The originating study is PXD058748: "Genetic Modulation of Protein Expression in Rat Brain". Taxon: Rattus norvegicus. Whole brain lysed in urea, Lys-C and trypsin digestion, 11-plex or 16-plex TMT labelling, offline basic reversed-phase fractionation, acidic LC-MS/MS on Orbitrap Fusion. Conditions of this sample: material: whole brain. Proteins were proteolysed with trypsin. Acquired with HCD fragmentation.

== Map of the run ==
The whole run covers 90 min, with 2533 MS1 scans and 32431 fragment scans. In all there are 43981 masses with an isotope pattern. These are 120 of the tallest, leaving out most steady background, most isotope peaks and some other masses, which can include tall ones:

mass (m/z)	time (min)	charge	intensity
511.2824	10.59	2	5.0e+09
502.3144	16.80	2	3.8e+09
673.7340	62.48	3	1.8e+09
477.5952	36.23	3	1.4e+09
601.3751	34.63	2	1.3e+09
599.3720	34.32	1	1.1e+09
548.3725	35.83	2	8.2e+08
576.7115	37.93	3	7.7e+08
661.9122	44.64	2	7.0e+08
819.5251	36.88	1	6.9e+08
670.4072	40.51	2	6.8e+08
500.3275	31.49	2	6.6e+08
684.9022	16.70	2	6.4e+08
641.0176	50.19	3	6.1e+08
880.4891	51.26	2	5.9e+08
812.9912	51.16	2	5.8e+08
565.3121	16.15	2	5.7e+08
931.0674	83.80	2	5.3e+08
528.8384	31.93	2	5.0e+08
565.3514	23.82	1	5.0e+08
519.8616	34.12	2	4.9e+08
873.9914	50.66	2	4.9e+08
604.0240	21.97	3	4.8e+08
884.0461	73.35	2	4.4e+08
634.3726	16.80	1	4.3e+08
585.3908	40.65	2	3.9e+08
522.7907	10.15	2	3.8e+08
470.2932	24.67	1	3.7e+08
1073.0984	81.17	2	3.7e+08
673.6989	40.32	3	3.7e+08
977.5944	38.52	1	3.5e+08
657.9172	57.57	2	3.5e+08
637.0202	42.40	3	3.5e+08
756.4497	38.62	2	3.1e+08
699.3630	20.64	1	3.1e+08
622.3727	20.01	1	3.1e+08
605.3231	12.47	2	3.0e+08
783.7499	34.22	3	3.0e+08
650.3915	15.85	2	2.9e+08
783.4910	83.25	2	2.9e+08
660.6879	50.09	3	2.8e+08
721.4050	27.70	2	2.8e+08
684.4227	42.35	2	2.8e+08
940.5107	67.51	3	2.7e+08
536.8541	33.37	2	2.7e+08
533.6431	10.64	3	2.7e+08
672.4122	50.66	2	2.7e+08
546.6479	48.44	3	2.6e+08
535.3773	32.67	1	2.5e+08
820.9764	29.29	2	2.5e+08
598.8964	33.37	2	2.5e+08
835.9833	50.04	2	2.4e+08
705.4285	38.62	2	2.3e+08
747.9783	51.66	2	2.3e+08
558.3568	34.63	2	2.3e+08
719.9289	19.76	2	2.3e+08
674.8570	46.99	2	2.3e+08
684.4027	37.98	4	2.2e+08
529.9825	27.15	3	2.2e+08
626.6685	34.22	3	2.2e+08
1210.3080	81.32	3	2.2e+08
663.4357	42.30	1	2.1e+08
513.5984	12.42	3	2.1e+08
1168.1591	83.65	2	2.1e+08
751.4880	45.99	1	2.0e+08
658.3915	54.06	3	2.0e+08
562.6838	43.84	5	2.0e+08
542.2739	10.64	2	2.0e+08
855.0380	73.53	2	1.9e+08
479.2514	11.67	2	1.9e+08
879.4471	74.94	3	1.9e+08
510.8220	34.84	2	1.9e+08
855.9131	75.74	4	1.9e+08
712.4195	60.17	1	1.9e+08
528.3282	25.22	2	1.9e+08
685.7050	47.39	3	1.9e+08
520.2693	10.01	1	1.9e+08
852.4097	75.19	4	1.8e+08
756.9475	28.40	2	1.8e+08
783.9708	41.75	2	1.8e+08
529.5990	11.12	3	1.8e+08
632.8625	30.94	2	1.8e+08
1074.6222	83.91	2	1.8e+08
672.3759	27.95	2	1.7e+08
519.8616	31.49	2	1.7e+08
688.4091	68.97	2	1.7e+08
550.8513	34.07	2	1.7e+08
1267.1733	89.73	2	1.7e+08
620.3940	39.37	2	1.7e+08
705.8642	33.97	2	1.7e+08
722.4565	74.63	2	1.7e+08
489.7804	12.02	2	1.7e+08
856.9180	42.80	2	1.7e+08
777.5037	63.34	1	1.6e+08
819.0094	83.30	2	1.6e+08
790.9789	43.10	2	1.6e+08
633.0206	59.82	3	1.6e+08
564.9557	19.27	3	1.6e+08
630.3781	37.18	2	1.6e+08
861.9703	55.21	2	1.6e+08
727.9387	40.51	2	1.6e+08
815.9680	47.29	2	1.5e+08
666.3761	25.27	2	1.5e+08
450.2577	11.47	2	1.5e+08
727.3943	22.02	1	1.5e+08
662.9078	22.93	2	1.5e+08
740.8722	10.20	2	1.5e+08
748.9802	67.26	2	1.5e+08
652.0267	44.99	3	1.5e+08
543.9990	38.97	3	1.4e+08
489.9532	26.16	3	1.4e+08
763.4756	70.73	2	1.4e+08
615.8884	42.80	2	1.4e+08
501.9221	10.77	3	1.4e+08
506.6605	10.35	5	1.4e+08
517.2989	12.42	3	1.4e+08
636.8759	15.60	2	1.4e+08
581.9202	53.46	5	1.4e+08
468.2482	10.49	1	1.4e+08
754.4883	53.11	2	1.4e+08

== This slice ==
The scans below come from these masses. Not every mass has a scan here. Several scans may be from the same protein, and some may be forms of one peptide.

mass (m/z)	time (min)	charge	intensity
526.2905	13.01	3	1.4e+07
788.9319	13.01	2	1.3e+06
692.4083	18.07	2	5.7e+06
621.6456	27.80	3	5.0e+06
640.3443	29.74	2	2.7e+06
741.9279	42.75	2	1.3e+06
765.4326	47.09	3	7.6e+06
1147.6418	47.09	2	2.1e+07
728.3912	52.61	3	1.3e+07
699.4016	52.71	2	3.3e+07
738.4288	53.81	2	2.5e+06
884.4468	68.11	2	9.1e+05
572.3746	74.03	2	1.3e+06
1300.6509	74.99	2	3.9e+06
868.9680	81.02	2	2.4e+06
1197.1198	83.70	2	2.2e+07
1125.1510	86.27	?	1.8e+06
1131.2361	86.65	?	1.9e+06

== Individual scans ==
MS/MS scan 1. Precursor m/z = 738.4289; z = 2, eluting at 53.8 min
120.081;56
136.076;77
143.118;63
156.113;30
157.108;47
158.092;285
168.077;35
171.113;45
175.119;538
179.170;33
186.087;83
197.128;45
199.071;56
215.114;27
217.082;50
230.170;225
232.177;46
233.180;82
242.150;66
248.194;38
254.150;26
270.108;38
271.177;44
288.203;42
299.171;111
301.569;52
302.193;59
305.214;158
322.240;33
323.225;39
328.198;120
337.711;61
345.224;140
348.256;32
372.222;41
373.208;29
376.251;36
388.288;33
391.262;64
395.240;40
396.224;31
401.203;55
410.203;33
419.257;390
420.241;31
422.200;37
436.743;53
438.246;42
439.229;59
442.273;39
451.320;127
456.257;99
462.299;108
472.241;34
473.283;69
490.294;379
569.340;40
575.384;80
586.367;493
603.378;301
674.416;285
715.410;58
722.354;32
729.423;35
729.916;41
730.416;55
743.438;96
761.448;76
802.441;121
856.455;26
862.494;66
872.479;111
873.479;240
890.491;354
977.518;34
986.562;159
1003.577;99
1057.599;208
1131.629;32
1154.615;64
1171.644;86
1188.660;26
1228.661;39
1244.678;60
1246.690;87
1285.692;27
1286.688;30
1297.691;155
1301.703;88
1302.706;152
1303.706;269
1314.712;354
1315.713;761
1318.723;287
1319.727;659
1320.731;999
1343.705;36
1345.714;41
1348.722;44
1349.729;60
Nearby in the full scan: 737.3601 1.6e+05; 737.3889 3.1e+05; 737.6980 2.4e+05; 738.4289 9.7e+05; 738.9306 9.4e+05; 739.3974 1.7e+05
Possible peptides: {"(+304.21)-NALASEIQGLR": "99%"}
Fragment matches: GL-CO internal 143.12, y1-H2O 157.11, y1-NH3 158.09, GL internal 171.11, y1 175.12, QG internal 186.09, SE-H2O internal 199.07, SE internal 217.08, IQ internal 242.15, y2-NH3 271.18, y2 288.20, IQG internal 299.17, cleaved tag 305.21, y3-NH3 328.20, y3 345.22, a1 391.26, LASE internal 401.20, b1 419.26, y4-NH3 456.26, a2 462.30, y4 473.28, b2 490.29, y5-NH3 569.34, a3 575.38, y5 586.37, b3 603.38, b4 674.42, y6 715.41, p-H2O++ 729.42, p-NH3++ 729.92, p-NH3++ isotope 730.42, b5-H2O 743.44, b5 761.45, y7 802.44, y8-NH3 856.46, a6 862.49, b6-H2O 872.48, y8 873.48, b6 890.49, y9 986.56, b7 1003.58, y10 1057.60, b8 1131.63, b9 1188.66

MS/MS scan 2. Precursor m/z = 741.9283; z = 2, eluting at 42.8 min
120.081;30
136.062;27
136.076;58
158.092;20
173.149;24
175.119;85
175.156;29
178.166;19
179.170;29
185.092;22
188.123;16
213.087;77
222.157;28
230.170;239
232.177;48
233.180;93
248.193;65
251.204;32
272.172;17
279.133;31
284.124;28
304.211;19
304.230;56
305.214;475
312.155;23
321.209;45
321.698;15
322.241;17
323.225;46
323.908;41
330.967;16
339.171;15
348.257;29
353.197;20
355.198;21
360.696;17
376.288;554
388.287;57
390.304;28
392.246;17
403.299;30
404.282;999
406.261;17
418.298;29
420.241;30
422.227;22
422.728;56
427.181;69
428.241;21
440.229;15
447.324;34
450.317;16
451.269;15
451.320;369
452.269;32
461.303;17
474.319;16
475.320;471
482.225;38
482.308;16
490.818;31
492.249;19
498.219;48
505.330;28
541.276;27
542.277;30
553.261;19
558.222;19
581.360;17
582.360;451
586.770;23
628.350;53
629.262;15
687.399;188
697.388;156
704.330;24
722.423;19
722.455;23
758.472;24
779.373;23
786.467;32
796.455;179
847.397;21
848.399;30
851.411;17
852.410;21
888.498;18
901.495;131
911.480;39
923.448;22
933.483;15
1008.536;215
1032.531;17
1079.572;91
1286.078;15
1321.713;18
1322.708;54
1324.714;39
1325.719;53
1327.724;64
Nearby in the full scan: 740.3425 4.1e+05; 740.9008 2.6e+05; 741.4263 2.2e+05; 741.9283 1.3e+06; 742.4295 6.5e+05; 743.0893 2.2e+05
Possible peptides: {"(+304.21)-VAPDVDMK(+304.21)": "99%"}
Fragment matches: PD-CO internal 185.09, PD internal 213.09, APD internal 284.12, cleaved tag 305.21, PDV internal 312.16, a1 376.29, b1 404.28, PDVD internal 427.18, a2 447.32, y1 451.32, b2 475.32, PDVDM internal 558.22, y2 582.36, b4 687.40, y3 697.39, a5 758.47, b5 786.47, y4 796.46, b6 901.50, y5 911.48, y6 1008.54, b7 1032.53, y7 1079.57

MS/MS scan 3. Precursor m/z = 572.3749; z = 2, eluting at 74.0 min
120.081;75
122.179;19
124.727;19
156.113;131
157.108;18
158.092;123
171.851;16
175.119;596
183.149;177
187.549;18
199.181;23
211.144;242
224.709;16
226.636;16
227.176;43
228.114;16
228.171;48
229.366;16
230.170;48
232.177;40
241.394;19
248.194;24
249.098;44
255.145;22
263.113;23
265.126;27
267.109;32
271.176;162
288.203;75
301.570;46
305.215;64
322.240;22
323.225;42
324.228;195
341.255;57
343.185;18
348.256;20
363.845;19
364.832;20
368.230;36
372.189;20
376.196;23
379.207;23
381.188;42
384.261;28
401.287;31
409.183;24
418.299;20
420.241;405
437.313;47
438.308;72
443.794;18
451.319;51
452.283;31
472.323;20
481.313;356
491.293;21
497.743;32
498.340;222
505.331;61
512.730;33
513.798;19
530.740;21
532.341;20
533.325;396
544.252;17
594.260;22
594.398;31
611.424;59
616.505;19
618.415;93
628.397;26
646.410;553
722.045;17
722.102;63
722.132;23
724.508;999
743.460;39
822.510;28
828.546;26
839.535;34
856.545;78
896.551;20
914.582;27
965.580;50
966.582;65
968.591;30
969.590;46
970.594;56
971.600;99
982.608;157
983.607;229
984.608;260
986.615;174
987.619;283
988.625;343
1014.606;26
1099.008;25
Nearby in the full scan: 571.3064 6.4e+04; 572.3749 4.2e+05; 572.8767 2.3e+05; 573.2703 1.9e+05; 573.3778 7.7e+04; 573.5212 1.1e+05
Possible peptides: {"(+304.21)-DLLPLLR": "50%", "(+304.21)-DLLPLIR": "50%"}
Fragment matches (first sequence): y1-H2O 157.11, y1-NH3 158.09, y1 175.12, LP-CO internal 183.15, LL-CO internal 199.18, LP internal 211.14, LL internal 227.18, y2-NH3 271.18, y2 288.20, cleaved tag 305.22, LLP internal 324.23, y3-NH3 384.26, y3 401.29, b1 420.24, LLPL internal 437.31, y4-NH3 481.31, y4 498.34, a2 505.33, b2 533.33, y5-NH3 594.40, y5 611.42, a3 618.42, b3-H2O 628.40, b3 646.41, y6 724.51, b4 743.46, a5 828.55, b5 856.55

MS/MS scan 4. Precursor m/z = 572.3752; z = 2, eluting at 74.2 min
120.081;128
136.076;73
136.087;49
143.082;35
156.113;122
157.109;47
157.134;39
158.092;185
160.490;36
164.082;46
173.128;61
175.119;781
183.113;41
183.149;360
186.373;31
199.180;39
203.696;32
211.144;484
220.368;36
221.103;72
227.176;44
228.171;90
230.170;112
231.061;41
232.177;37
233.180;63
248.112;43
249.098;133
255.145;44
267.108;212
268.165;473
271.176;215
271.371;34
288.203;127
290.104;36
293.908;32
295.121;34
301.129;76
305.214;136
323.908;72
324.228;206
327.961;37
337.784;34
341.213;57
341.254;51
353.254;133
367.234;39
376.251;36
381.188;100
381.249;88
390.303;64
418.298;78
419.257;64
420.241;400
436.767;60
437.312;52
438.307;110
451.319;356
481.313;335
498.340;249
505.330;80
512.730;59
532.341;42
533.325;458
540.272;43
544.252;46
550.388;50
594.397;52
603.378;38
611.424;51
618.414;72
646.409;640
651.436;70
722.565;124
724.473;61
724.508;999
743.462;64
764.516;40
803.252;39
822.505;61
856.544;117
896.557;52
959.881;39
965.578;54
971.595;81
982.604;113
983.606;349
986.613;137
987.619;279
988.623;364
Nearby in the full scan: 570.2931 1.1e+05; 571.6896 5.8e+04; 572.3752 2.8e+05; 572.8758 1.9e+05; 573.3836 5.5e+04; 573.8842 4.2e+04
Possible peptides: {"(+304.21)-DLLPLLR": "50%", "(+304.21)-DLLPLIR": "50%"}
Fragment matches (first sequence): y1-H2O 157.11, y1-NH3 158.09, y1 175.12, LP-CO internal 183.15, LL-CO internal 199.18, LP internal 211.14, LL internal 227.18, y2-NH3 271.18, y2 288.20, cleaved tag 305.21, LLP internal 324.23, b1 420.24, LLPL internal 437.31, y4-NH3 481.31, y4 498.34, a2 505.33, b2 533.33, y5-NH3 594.40, y5 611.42, a3 618.41, b3 646.41, y6 724.51, b4 743.46, b5 856.54

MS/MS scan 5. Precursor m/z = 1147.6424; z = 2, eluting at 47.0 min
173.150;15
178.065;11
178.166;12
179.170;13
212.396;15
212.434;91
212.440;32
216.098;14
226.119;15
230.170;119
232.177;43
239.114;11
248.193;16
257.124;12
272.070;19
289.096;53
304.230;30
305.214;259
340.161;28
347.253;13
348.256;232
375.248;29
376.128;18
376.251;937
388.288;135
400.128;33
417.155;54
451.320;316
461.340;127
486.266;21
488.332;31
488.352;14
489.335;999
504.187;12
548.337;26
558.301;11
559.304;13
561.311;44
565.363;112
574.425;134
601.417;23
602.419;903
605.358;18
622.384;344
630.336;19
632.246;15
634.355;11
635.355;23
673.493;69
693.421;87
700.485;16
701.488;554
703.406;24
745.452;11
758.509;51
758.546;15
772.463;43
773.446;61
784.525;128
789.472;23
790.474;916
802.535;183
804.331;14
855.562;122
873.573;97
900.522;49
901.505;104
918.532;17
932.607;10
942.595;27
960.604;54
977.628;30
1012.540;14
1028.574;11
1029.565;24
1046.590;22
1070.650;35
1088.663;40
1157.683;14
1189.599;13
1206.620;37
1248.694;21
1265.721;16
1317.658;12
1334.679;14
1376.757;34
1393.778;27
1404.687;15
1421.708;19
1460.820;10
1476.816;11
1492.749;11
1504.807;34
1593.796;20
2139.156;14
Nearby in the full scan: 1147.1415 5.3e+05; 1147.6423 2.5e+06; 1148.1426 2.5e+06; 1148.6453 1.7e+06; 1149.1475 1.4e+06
Possible peptides: {"(+304.21)-ALLVTASQC(+57.02)QQPAGNK(+304.21)": "99%"}
Fragment matches: SQ internal 216.10, QP internal 226.12, QQ internal 257.12, QC(+57.02) internal 289.10, cleaved tag 305.21, PAGN internal 340.16, a1 348.26, SQC(+57.02) internal 376.13, b1 376.25, QC(+57.02)Q internal 417.16, y1 451.32, a2 461.34, b2 489.34, SQC(+57.02)Q internal 504.19, y2-NH3 548.34, y2 565.36, a3 574.43, b3 602.42, y3-NH3 605.36, y3 622.38, a4 673.49, y4 693.42, b4 701.49, y5-NH3 773.45, b5-H2O 784.53, y5 790.47, b5 802.54, b6-H2O 855.56, b6 873.57, y6-NH3 901.51, y6 918.53, a7 932.61, b7-H2O 942.60, b7 960.60, y7-NH3 1029.57, y7 1046.59, b8-H2O 1070.65, b8 1088.66, y8-NH3 1189.60, y8 1206.62, b9 1248.69, y9-NH3 1317.66, y9 1334.68, b10 1376.76, y10-NH3 1404.69, y10 1421.71, a11 1476.82, y11 1492.75, b11 1504.81, y12 1593.80

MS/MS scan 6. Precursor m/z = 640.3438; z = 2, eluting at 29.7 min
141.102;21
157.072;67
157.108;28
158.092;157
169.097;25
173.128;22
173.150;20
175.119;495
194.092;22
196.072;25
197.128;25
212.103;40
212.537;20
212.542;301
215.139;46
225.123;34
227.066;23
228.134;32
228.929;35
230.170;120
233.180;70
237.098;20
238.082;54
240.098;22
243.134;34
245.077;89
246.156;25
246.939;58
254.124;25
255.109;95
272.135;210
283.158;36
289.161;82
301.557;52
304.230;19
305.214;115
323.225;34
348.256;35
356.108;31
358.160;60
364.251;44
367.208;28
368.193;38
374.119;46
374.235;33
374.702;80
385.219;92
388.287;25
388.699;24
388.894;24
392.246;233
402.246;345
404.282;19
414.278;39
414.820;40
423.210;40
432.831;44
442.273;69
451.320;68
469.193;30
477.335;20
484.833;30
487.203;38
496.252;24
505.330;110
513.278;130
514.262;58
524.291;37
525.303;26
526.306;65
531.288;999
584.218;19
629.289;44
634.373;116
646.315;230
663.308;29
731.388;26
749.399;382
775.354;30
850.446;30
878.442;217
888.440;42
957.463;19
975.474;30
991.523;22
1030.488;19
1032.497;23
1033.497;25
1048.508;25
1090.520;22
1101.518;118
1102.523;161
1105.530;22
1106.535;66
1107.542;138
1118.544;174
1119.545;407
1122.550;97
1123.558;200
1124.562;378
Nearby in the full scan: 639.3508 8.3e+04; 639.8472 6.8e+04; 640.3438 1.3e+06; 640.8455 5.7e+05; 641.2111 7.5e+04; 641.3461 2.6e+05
Possible peptides: {"(+304.21)-SIEDELNR": "85%", "(+304.21)-SLEDEINR": "10%"}
Fragment matches (first sequence): y1-H2O 157.11, y1-NH3 158.09, y1 175.12, IE-CO internal 215.14, IE-H2O internal 225.12, ED-H2O internal 227.07, LN internal 228.13, IE internal 243.13, ED internal 245.08, y2-NH3 272.14, y2 289.16, cleaved tag 305.21, EDE-H2O internal 356.11, IED internal 358.16, a1 364.25, EDE internal 374.12, y3-NH3 385.22, b1 392.25, y3 402.25, a2 477.34, IEDE internal 487.20, b2 505.33, y4-H2O 513.28, y4-NH3 514.26, y4 531.29, y5-NH3 629.29, b3 634.37, y5 646.32, b4-H2O 731.39, b4 749.40, y6 775.35, a5 850.45, b5 878.44, y7 888.44, b6 991.52

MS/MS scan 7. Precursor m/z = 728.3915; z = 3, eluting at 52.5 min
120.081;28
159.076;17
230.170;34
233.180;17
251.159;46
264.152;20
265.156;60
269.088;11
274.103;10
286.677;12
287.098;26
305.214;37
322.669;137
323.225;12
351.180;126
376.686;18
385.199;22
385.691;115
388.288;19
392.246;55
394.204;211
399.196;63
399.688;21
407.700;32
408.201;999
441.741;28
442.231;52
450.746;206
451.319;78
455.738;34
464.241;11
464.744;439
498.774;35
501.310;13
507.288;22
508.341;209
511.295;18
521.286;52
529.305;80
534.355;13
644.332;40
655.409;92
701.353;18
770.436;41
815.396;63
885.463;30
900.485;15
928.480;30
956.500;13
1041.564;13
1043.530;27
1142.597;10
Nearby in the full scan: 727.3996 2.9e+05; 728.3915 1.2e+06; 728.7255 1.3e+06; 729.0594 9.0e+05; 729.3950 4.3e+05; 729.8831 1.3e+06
Possible peptides: {"(+304.21)-SHDGNLLVSADDFGK(+304.21)": "99%"}
Fragment matches: immonium F 120.08, SA internal 159.08, b2++ 265.16, SAD internal 274.10, DGN internal 287.10, cleaved tag 305.21, b3++ 322.67, b4++ 351.18, b1 392.25, b5-H2O++ 399.20, b5-NH3++ 399.69, b5++ 408.20, y1 451.32, b6-H2O++ 455.74, b6++ 464.74, a2 501.31, y2 508.34, b2-H2O 511.30, b7++ 521.29, b2 529.31, b3 644.33, y3 655.41, b4 701.35, y4 770.44, b5 815.40, y5 885.46, a6 900.49, b6 928.48, y6 956.50, b7 1041.56, y7 1043.53, y8 1142.60

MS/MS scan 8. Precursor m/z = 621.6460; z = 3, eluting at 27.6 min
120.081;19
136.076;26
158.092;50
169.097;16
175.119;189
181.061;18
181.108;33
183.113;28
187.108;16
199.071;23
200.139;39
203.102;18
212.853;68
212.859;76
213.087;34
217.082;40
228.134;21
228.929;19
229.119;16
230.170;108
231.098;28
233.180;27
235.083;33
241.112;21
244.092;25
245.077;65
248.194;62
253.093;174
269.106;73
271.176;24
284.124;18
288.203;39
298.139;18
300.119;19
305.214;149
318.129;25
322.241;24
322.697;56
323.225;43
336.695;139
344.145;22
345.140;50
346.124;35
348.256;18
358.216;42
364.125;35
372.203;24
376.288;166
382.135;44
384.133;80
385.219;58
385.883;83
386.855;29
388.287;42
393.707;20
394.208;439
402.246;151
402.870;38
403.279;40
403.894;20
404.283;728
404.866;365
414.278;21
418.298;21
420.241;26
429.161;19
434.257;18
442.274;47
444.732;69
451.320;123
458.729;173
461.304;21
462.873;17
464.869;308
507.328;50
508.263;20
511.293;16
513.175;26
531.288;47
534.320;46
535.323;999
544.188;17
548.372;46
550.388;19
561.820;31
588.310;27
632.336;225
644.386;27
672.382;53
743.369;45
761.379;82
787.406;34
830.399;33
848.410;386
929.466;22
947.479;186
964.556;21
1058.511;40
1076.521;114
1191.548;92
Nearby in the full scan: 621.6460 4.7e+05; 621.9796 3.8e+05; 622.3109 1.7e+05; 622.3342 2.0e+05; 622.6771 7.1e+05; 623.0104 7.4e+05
Possible peptides: {"(+304.21)-VMHDEVSETENIR": "99%"}
Fragment matches: y1-NH3 158.09, VS-H2O internal 169.10, y1 175.12, VS internal 187.11, SE-H2O internal 199.07, NI-CO internal 200.14, ET-CO internal 203.10, ET-H2O internal 213.09, SE internal 217.08, NI internal 228.13, EV internal 229.12, ET internal 231.10, MH-CO internal 241.11, EN internal 244.09, DE internal 245.08, HD internal 253.09, MH internal 269.11, y2-NH3 271.18, y2 288.20, SET-H2O internal 300.12, cleaved tag 305.21, SET internal 318.13, b3++ 336.70, DEV internal 344.15, TEN internal 345.14, HDE-H2O internal 364.13, a1 376.29, HDE internal 382.14, MHD internal 384.13, y3-NH3 385.22, b4++ 394.21, y3 402.25, b1 404.28, b5++ 458.73, a2 507.33, b6++ 508.26, MHDE internal 513.18, y4 531.29, b2 535.32, y5 632.34, a3 644.39, b3 672.38, y6-H2O 743.37, y6 761.38, b4 787.41, y7-H2O 830.40, y7 848.41, y8-H2O 929.47, y8 947.48, y9-H2O 1058.51, y9 1076.52, y10 1191.55

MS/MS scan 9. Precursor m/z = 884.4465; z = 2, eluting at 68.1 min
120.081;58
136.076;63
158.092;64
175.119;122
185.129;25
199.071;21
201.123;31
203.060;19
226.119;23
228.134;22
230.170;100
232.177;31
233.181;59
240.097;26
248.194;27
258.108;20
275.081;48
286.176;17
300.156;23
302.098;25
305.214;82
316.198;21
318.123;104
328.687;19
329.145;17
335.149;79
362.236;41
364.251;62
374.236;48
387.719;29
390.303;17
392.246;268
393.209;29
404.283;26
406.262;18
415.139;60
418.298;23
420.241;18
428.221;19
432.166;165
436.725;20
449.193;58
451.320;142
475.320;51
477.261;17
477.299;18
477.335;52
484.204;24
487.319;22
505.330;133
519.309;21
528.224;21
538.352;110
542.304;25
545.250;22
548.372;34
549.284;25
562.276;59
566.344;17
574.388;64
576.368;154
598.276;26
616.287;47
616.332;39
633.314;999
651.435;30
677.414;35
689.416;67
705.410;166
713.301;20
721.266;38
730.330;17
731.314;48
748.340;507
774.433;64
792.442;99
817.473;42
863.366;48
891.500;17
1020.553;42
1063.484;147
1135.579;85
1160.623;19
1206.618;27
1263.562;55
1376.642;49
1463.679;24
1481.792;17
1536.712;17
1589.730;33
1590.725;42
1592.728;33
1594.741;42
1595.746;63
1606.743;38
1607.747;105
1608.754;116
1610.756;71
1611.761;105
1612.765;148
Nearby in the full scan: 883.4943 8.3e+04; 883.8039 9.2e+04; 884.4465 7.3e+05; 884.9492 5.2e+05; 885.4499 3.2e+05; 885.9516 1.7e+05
Possible peptides: {"(+304.21)-SLAESIDDALNC(+57.02)R": "99%"}
Fragment matches: y1-NH3 158.09, y1 175.12, LA internal 185.13, SI internal 201.12, LN internal 228.13, NC(+57.02) internal 275.08, DAL internal 300.16, DDA internal 302.10, cleaved tag 305.21, y2-NH3 318.12, y2 335.15, a1 364.25, b1 392.25, y3-NH3 432.17, y3 449.19, a2 477.34, b2-H2O 487.32, b2 505.33, y4-NH3 545.25, a3 548.37, y4 562.28, b3 576.37, y5-NH3 616.29, y5 633.31, a4 677.41, b4 705.41, y6-H2O 730.33, y6-NH3 731.31, y6 748.34, b5-H2O 774.43, b5 792.44, y7 863.37, b7 1020.55, y9 1063.48, b8 1135.58, b9 1206.62, y11 1263.56, y12 1376.64

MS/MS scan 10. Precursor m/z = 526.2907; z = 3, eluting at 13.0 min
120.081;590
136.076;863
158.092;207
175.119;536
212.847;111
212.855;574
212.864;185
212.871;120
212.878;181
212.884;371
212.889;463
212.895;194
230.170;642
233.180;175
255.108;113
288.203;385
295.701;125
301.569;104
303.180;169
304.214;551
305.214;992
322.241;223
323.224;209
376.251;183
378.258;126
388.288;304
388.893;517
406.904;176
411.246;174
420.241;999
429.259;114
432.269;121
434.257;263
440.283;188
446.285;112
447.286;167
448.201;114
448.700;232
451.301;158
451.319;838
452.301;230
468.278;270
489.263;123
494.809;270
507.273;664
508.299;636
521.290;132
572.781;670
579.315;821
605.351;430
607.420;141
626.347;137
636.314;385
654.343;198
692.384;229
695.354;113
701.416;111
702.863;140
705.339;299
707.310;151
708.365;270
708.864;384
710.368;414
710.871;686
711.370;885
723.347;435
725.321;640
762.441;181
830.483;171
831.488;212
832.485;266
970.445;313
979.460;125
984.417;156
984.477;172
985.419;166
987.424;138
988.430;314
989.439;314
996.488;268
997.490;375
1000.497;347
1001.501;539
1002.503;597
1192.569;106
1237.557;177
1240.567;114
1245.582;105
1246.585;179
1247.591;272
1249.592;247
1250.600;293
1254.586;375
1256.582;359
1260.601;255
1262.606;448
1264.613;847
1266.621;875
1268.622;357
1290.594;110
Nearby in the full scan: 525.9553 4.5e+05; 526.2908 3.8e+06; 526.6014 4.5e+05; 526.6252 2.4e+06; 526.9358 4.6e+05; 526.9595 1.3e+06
Possible peptides: {"(+304.21)-DSFGSGDRK(+304.21)": "95%"}
Fragment matches: immonium F 120.08, y2-NH3++ 295.70, y2++ 304.21, cleaved tag 305.21, b1 420.24, y1 451.32, b2-H2O 489.26, b2 507.27, y8++ 579.32, y2 607.42, a3 626.35, b3 654.34, b4 711.37, y4-NH3 762.44, b7 970.45

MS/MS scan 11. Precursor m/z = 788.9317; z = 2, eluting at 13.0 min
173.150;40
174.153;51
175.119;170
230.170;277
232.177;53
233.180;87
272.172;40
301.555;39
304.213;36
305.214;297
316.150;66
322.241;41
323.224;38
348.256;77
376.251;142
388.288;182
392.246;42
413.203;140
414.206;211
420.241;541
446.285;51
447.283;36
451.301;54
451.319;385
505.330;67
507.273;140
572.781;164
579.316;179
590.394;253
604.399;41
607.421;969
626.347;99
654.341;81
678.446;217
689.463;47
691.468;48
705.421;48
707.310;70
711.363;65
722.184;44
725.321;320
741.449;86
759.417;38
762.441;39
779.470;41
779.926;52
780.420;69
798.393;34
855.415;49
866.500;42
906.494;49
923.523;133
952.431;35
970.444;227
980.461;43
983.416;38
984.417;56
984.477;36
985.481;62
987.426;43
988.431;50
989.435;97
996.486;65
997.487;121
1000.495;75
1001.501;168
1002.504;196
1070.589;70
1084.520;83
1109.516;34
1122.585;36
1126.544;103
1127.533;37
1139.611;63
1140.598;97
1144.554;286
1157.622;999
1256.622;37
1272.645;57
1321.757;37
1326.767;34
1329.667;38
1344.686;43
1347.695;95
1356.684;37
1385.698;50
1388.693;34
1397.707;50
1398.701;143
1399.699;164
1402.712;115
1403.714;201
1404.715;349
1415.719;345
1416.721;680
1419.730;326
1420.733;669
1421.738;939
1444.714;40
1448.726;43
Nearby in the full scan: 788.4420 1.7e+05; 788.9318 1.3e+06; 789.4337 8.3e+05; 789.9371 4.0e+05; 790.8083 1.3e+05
The same neutral mass as scan 10, at another charge and at about the same time. The peaks in common include scan 10's b1, b2, b3, b4, b7, y1, y2 and y8++.
Possible peptides: {"(+304.21)-DSFGSGDRK(+304.21)": "99%"}
Fragment matches: cleaved tag 305.21, a1 392.25, b1 420.24, y1 451.32, b2 507.27, y8++ 579.32, y2-NH3 590.39, y2 607.42, a3 626.35, b3 654.34, y3-NH3 705.42, b4 711.36, y4-NH3 762.44, y4 779.47, p-H2O++ 779.93, p-NH3++ 780.42, b5 798.39, b6 855.42, y5 866.50, y6-NH3 906.49, y6 923.52, b7-H2O 952.43, b7 970.44, y7 1070.59, b8-NH3 1109.52, b8 1126.54, y8-H2O 1139.61, y8-NH3 1140.60, y8 1157.62

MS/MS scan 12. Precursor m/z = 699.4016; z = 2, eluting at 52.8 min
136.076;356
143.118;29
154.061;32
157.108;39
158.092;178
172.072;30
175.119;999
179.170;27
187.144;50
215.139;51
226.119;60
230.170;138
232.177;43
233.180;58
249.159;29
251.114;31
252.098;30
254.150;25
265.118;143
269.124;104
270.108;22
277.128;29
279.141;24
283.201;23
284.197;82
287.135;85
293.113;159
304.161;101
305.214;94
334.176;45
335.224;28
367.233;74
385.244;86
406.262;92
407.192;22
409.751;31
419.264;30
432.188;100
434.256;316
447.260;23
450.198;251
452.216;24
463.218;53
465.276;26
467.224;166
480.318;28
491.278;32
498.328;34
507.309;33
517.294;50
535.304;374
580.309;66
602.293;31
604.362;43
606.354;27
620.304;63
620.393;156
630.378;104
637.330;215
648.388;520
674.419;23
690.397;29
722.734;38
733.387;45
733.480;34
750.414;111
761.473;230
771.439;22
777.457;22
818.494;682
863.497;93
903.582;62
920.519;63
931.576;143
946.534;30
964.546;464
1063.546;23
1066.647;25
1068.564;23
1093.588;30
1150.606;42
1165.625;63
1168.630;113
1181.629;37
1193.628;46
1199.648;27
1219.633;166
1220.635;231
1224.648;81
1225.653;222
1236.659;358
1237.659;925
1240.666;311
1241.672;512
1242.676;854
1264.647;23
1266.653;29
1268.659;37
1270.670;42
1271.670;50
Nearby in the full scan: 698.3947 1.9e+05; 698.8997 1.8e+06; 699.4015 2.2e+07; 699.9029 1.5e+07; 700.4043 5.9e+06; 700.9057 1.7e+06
Possible peptides: {"(+304.21)-ETLIGIYER": "99%"}
Fragment matches: immonium Y 136.08, y1-H2O 157.11, y1-NH3 158.09, y1 175.12, TL-CO internal 187.14, TL internal 215.14, YE-CO internal 265.12, LIG internal 284.20, y2-NH3 287.14, YE internal 293.11, y2 304.16, cleaved tag 305.21, GIY internal 334.18, TLIG internal 385.24, a1 406.26, b1 434.26, IGIY internal 447.26, y3-NH3 450.20, GIYE internal 463.22, y3 467.22, a2 507.31, b2-H2O 517.29, b2 535.30, y4 580.31, y5-NH3 620.30, a3 620.39, b3-H2O 630.38, y5 637.33, b3 648.39, p-H2O++ 690.40, y6-NH3 733.39, a4 733.48, y6 750.41, b4 761.47, b5 818.49, y7 863.50, a6 903.58, b6 931.58, y8-H2O 946.53, y8 964.55

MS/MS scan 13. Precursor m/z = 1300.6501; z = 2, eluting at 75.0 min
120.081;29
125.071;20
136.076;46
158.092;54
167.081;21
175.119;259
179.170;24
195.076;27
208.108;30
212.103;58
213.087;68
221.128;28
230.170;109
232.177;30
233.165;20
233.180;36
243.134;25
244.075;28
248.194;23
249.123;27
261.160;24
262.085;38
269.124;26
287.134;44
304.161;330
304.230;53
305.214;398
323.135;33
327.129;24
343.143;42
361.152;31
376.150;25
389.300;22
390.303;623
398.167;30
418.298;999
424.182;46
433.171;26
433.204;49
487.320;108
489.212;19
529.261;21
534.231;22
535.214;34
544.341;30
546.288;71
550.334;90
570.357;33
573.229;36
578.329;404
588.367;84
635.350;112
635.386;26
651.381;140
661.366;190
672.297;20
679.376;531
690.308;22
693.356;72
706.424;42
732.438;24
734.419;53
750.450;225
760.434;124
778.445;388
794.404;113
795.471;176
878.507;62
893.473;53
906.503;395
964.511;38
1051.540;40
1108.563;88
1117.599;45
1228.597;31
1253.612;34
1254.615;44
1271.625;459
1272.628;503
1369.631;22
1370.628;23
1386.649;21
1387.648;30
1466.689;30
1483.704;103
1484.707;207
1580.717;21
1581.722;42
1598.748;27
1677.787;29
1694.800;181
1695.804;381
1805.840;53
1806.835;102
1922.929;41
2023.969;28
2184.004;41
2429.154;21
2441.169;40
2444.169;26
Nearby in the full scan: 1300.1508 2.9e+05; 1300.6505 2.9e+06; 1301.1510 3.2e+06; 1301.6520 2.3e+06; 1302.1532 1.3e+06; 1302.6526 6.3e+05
Possible peptides: {"(+304.21)-IC(+57.02)TVQPNPDYGSAVTFLEER": "99%"}
Fragment matches: immonium F 120.08, immonium Y 136.08, y1-NH3 158.09, y1 175.12, PN internal 212.10, PD internal 213.09, TF-CO internal 221.13, FL-CO internal 233.17, LE internal 243.13, C(+57.02)T-H2O internal 244.08, TF internal 249.12, FL internal 261.16, C(+57.02)T internal 262.09, y2-NH3 287.13, y2 304.16, cleaved tag 305.21, NPD internal 327.13, C(+57.02)TV-H2O internal 343.14, C(+57.02)TV internal 361.15, PDY internal 376.15, a1 390.30, b1 418.30, PNPD internal 424.18, PDYG internal 433.17, y3 433.20, C(+57.02)TVQ internal 489.21, y4-NH3 529.26, y4 546.29, a2 550.33, b2 578.33, a3 651.38, b3-H2O 661.37, b3 679.38, y5 693.36, a4 750.45, b4-H2O 760.43, b4 778.45, y6 794.40, a5 878.51, y7 893.47, b5 906.50, y8 964.51, y9 1051.54, y10 1108.56, b7 1117.60, y11-H2O 1253.61, y11-H2O isotope 1254.62, y11 1271.63, y11 isotope 1272.63, y12-NH3 1369.63, y12-NH3 isotope 1370.63, y12 1386.65, y12 isotope 1387.65, y13-NH3 1466.69, y13 1483.70, y14-NH3 1580.72, y15-NH3 1677.79, y15 1694.80, y16-NH3 1805.84, y16-NH3 isotope 1806.84

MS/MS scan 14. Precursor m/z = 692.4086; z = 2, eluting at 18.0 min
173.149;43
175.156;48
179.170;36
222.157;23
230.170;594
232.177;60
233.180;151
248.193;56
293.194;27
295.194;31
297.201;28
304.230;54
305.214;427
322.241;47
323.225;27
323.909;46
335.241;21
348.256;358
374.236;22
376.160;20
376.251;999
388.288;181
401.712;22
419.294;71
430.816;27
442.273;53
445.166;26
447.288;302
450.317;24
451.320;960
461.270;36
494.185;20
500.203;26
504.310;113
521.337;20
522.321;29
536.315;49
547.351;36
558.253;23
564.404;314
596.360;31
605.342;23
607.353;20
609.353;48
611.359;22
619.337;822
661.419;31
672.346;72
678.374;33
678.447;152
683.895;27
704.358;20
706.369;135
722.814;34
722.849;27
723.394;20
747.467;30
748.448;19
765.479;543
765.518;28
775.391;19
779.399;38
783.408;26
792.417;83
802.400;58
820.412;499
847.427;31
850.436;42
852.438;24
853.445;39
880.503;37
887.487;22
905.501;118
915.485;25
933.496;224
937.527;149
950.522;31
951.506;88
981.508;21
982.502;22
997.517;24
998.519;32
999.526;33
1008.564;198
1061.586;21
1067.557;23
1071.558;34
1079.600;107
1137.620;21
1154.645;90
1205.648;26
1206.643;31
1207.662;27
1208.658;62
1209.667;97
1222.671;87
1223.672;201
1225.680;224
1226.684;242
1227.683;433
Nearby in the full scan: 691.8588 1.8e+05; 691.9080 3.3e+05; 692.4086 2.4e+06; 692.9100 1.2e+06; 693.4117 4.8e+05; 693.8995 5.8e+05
Possible peptides: {"(+304.21)-AAGDSNLK(+304.21)": "99%"}
Fragment matches: cleaved tag 305.21, a1 348.26, y4-H2O++ 374.24, b1 376.25, a2 419.29, b2 447.29, y1 451.32, b3 504.31, y2 564.40, b4 619.34, y3-NH3 661.42, a5 678.37, y3 678.45, p-NH3++ 683.90, b5 706.37, y4-H2O 747.47, y4-NH3 748.45, y4 765.48, a6 792.42, b6-H2O 802.40, b6 820.41, y5 880.50, a7 905.50, b7-H2O 915.49, b7 933.50, y6 937.53, y7 1008.56

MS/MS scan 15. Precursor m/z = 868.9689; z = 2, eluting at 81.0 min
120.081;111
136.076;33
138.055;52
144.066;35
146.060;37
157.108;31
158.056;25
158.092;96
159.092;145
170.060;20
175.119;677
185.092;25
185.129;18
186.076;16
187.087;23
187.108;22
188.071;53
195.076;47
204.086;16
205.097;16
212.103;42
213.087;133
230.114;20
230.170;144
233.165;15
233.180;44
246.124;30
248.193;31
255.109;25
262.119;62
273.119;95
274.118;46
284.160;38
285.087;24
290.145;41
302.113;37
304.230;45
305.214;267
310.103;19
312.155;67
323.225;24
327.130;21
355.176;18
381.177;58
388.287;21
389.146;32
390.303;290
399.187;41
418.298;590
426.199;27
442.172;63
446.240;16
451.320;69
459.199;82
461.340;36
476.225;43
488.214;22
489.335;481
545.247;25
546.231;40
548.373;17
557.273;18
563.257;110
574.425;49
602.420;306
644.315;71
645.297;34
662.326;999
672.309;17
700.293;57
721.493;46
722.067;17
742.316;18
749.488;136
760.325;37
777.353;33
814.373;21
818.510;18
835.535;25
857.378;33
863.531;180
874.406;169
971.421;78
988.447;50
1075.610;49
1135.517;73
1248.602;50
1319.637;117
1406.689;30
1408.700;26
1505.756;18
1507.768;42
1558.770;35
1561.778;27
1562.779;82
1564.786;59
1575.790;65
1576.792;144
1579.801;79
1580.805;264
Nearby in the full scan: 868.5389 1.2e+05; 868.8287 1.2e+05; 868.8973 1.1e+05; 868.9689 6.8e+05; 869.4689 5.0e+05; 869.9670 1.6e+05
Possible peptides: {"(+304.21)-LALFNPDVSWDR": "99%"}
Fragment matches: immonium F 120.08, y1-H2O 157.11, y1-NH3 158.09, immonium W 159.09, y1 175.12, PD-CO internal 185.09, AL internal 185.13, VS internal 187.11, NP internal 212.10, PD internal 213.09, SW-CO internal 246.12, FN internal 262.12, y2-NH3 273.12, SW internal 274.12, y2 290.15, WD internal 302.11, cleaved tag 305.21, PDV internal 312.16, NPD internal 327.13, SWD internal 389.15, a1 390.30, PDVS internal 399.19, b1 418.30, NPDV internal 426.20, ALFN internal 446.24, y3-NH3 459.20, a2 461.34, y3 476.23, DVSW internal 488.21, b2 489.34, y4-H2O 545.25, y4-NH3 546.23, y4 563.26, a3 574.43, b3 602.42, y5-H2O 644.32, y5-NH3 645.30, y5 662.33, PDVSWD internal 700.29, a4 721.49, b4 749.49, y6-NH3 760.33, y6 777.35, a5 835.54, y7-NH3 857.38, b5 863.53, y7 874.41, y8-NH3 971.42, y8 988.45, b7 1075.61, y9 1135.52, y10 1248.60, y11 1319.64

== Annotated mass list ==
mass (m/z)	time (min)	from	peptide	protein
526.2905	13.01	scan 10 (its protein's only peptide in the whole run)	(+304.21)-DSFGSGDRK(+304.21)	Plppr4 (rests on one peptide)
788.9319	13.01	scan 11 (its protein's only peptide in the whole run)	(+304.21)-DSFGSGDRK(+304.21)	Plppr4 (rests on one peptide)
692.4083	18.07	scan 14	(+304.21)-AAGDSNLK(+304.21)	Aldh1b1
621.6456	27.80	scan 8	(+304.21)-VMHDEVSETENIR	Rasgrf1
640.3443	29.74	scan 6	(+304.21)-SIEDELNR	Npc1
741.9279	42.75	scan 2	(+304.21)-VAPDVDMK(+304.21)	Acy1a (or a close relative)
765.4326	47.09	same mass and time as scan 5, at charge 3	(+304.21)-ALLVTASQC(+57.02)QQPAGNK(+304.21)	Cap1
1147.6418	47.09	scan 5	(+304.21)-ALLVTASQC(+57.02)QQPAGNK(+304.21)	Cap1
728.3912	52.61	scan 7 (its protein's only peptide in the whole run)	(+304.21)-SHDGNLLVSADDFGK(+304.21)	Eml2 (rests on one peptide)
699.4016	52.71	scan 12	(+304.21)-ETLIGIYER	Iqsec1
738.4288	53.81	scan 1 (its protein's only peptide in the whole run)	(+304.21)-NALASEIQGLR	Mpdz (rests on one peptide)
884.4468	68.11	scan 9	(+304.21)-SLAESIDDALNC(+57.02)R	Iqsec1
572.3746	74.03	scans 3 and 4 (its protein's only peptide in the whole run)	(+304.21)-DLLPLLR (I or L uncertain)	Acox2 (rests on one peptide)
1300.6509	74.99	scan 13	(+304.21)-IC(+57.02)TVQPNPDYGSAVTFLEER	Acy1a
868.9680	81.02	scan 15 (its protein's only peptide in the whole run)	(+304.21)-LALFNPDVSWDR	Ndufa4 (rests on one peptide)
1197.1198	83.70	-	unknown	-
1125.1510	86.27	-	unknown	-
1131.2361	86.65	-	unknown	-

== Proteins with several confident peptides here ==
- Scans 2 and 13: 2 peptides of Aminoacylase-1A (Acy1a, Q6AYS7). These scans cover residues 22-41 and 277-284 of its 408 residues. 1 of the peptides could also come from a close relative.
- Scans 9 and 12: 2 peptides of IQ motif and SEC7 domain-containing protein 1 (Iqsec1, A0A0G2JUG7). These scans cover residues 248-260 and 697-705 of its 962 residues.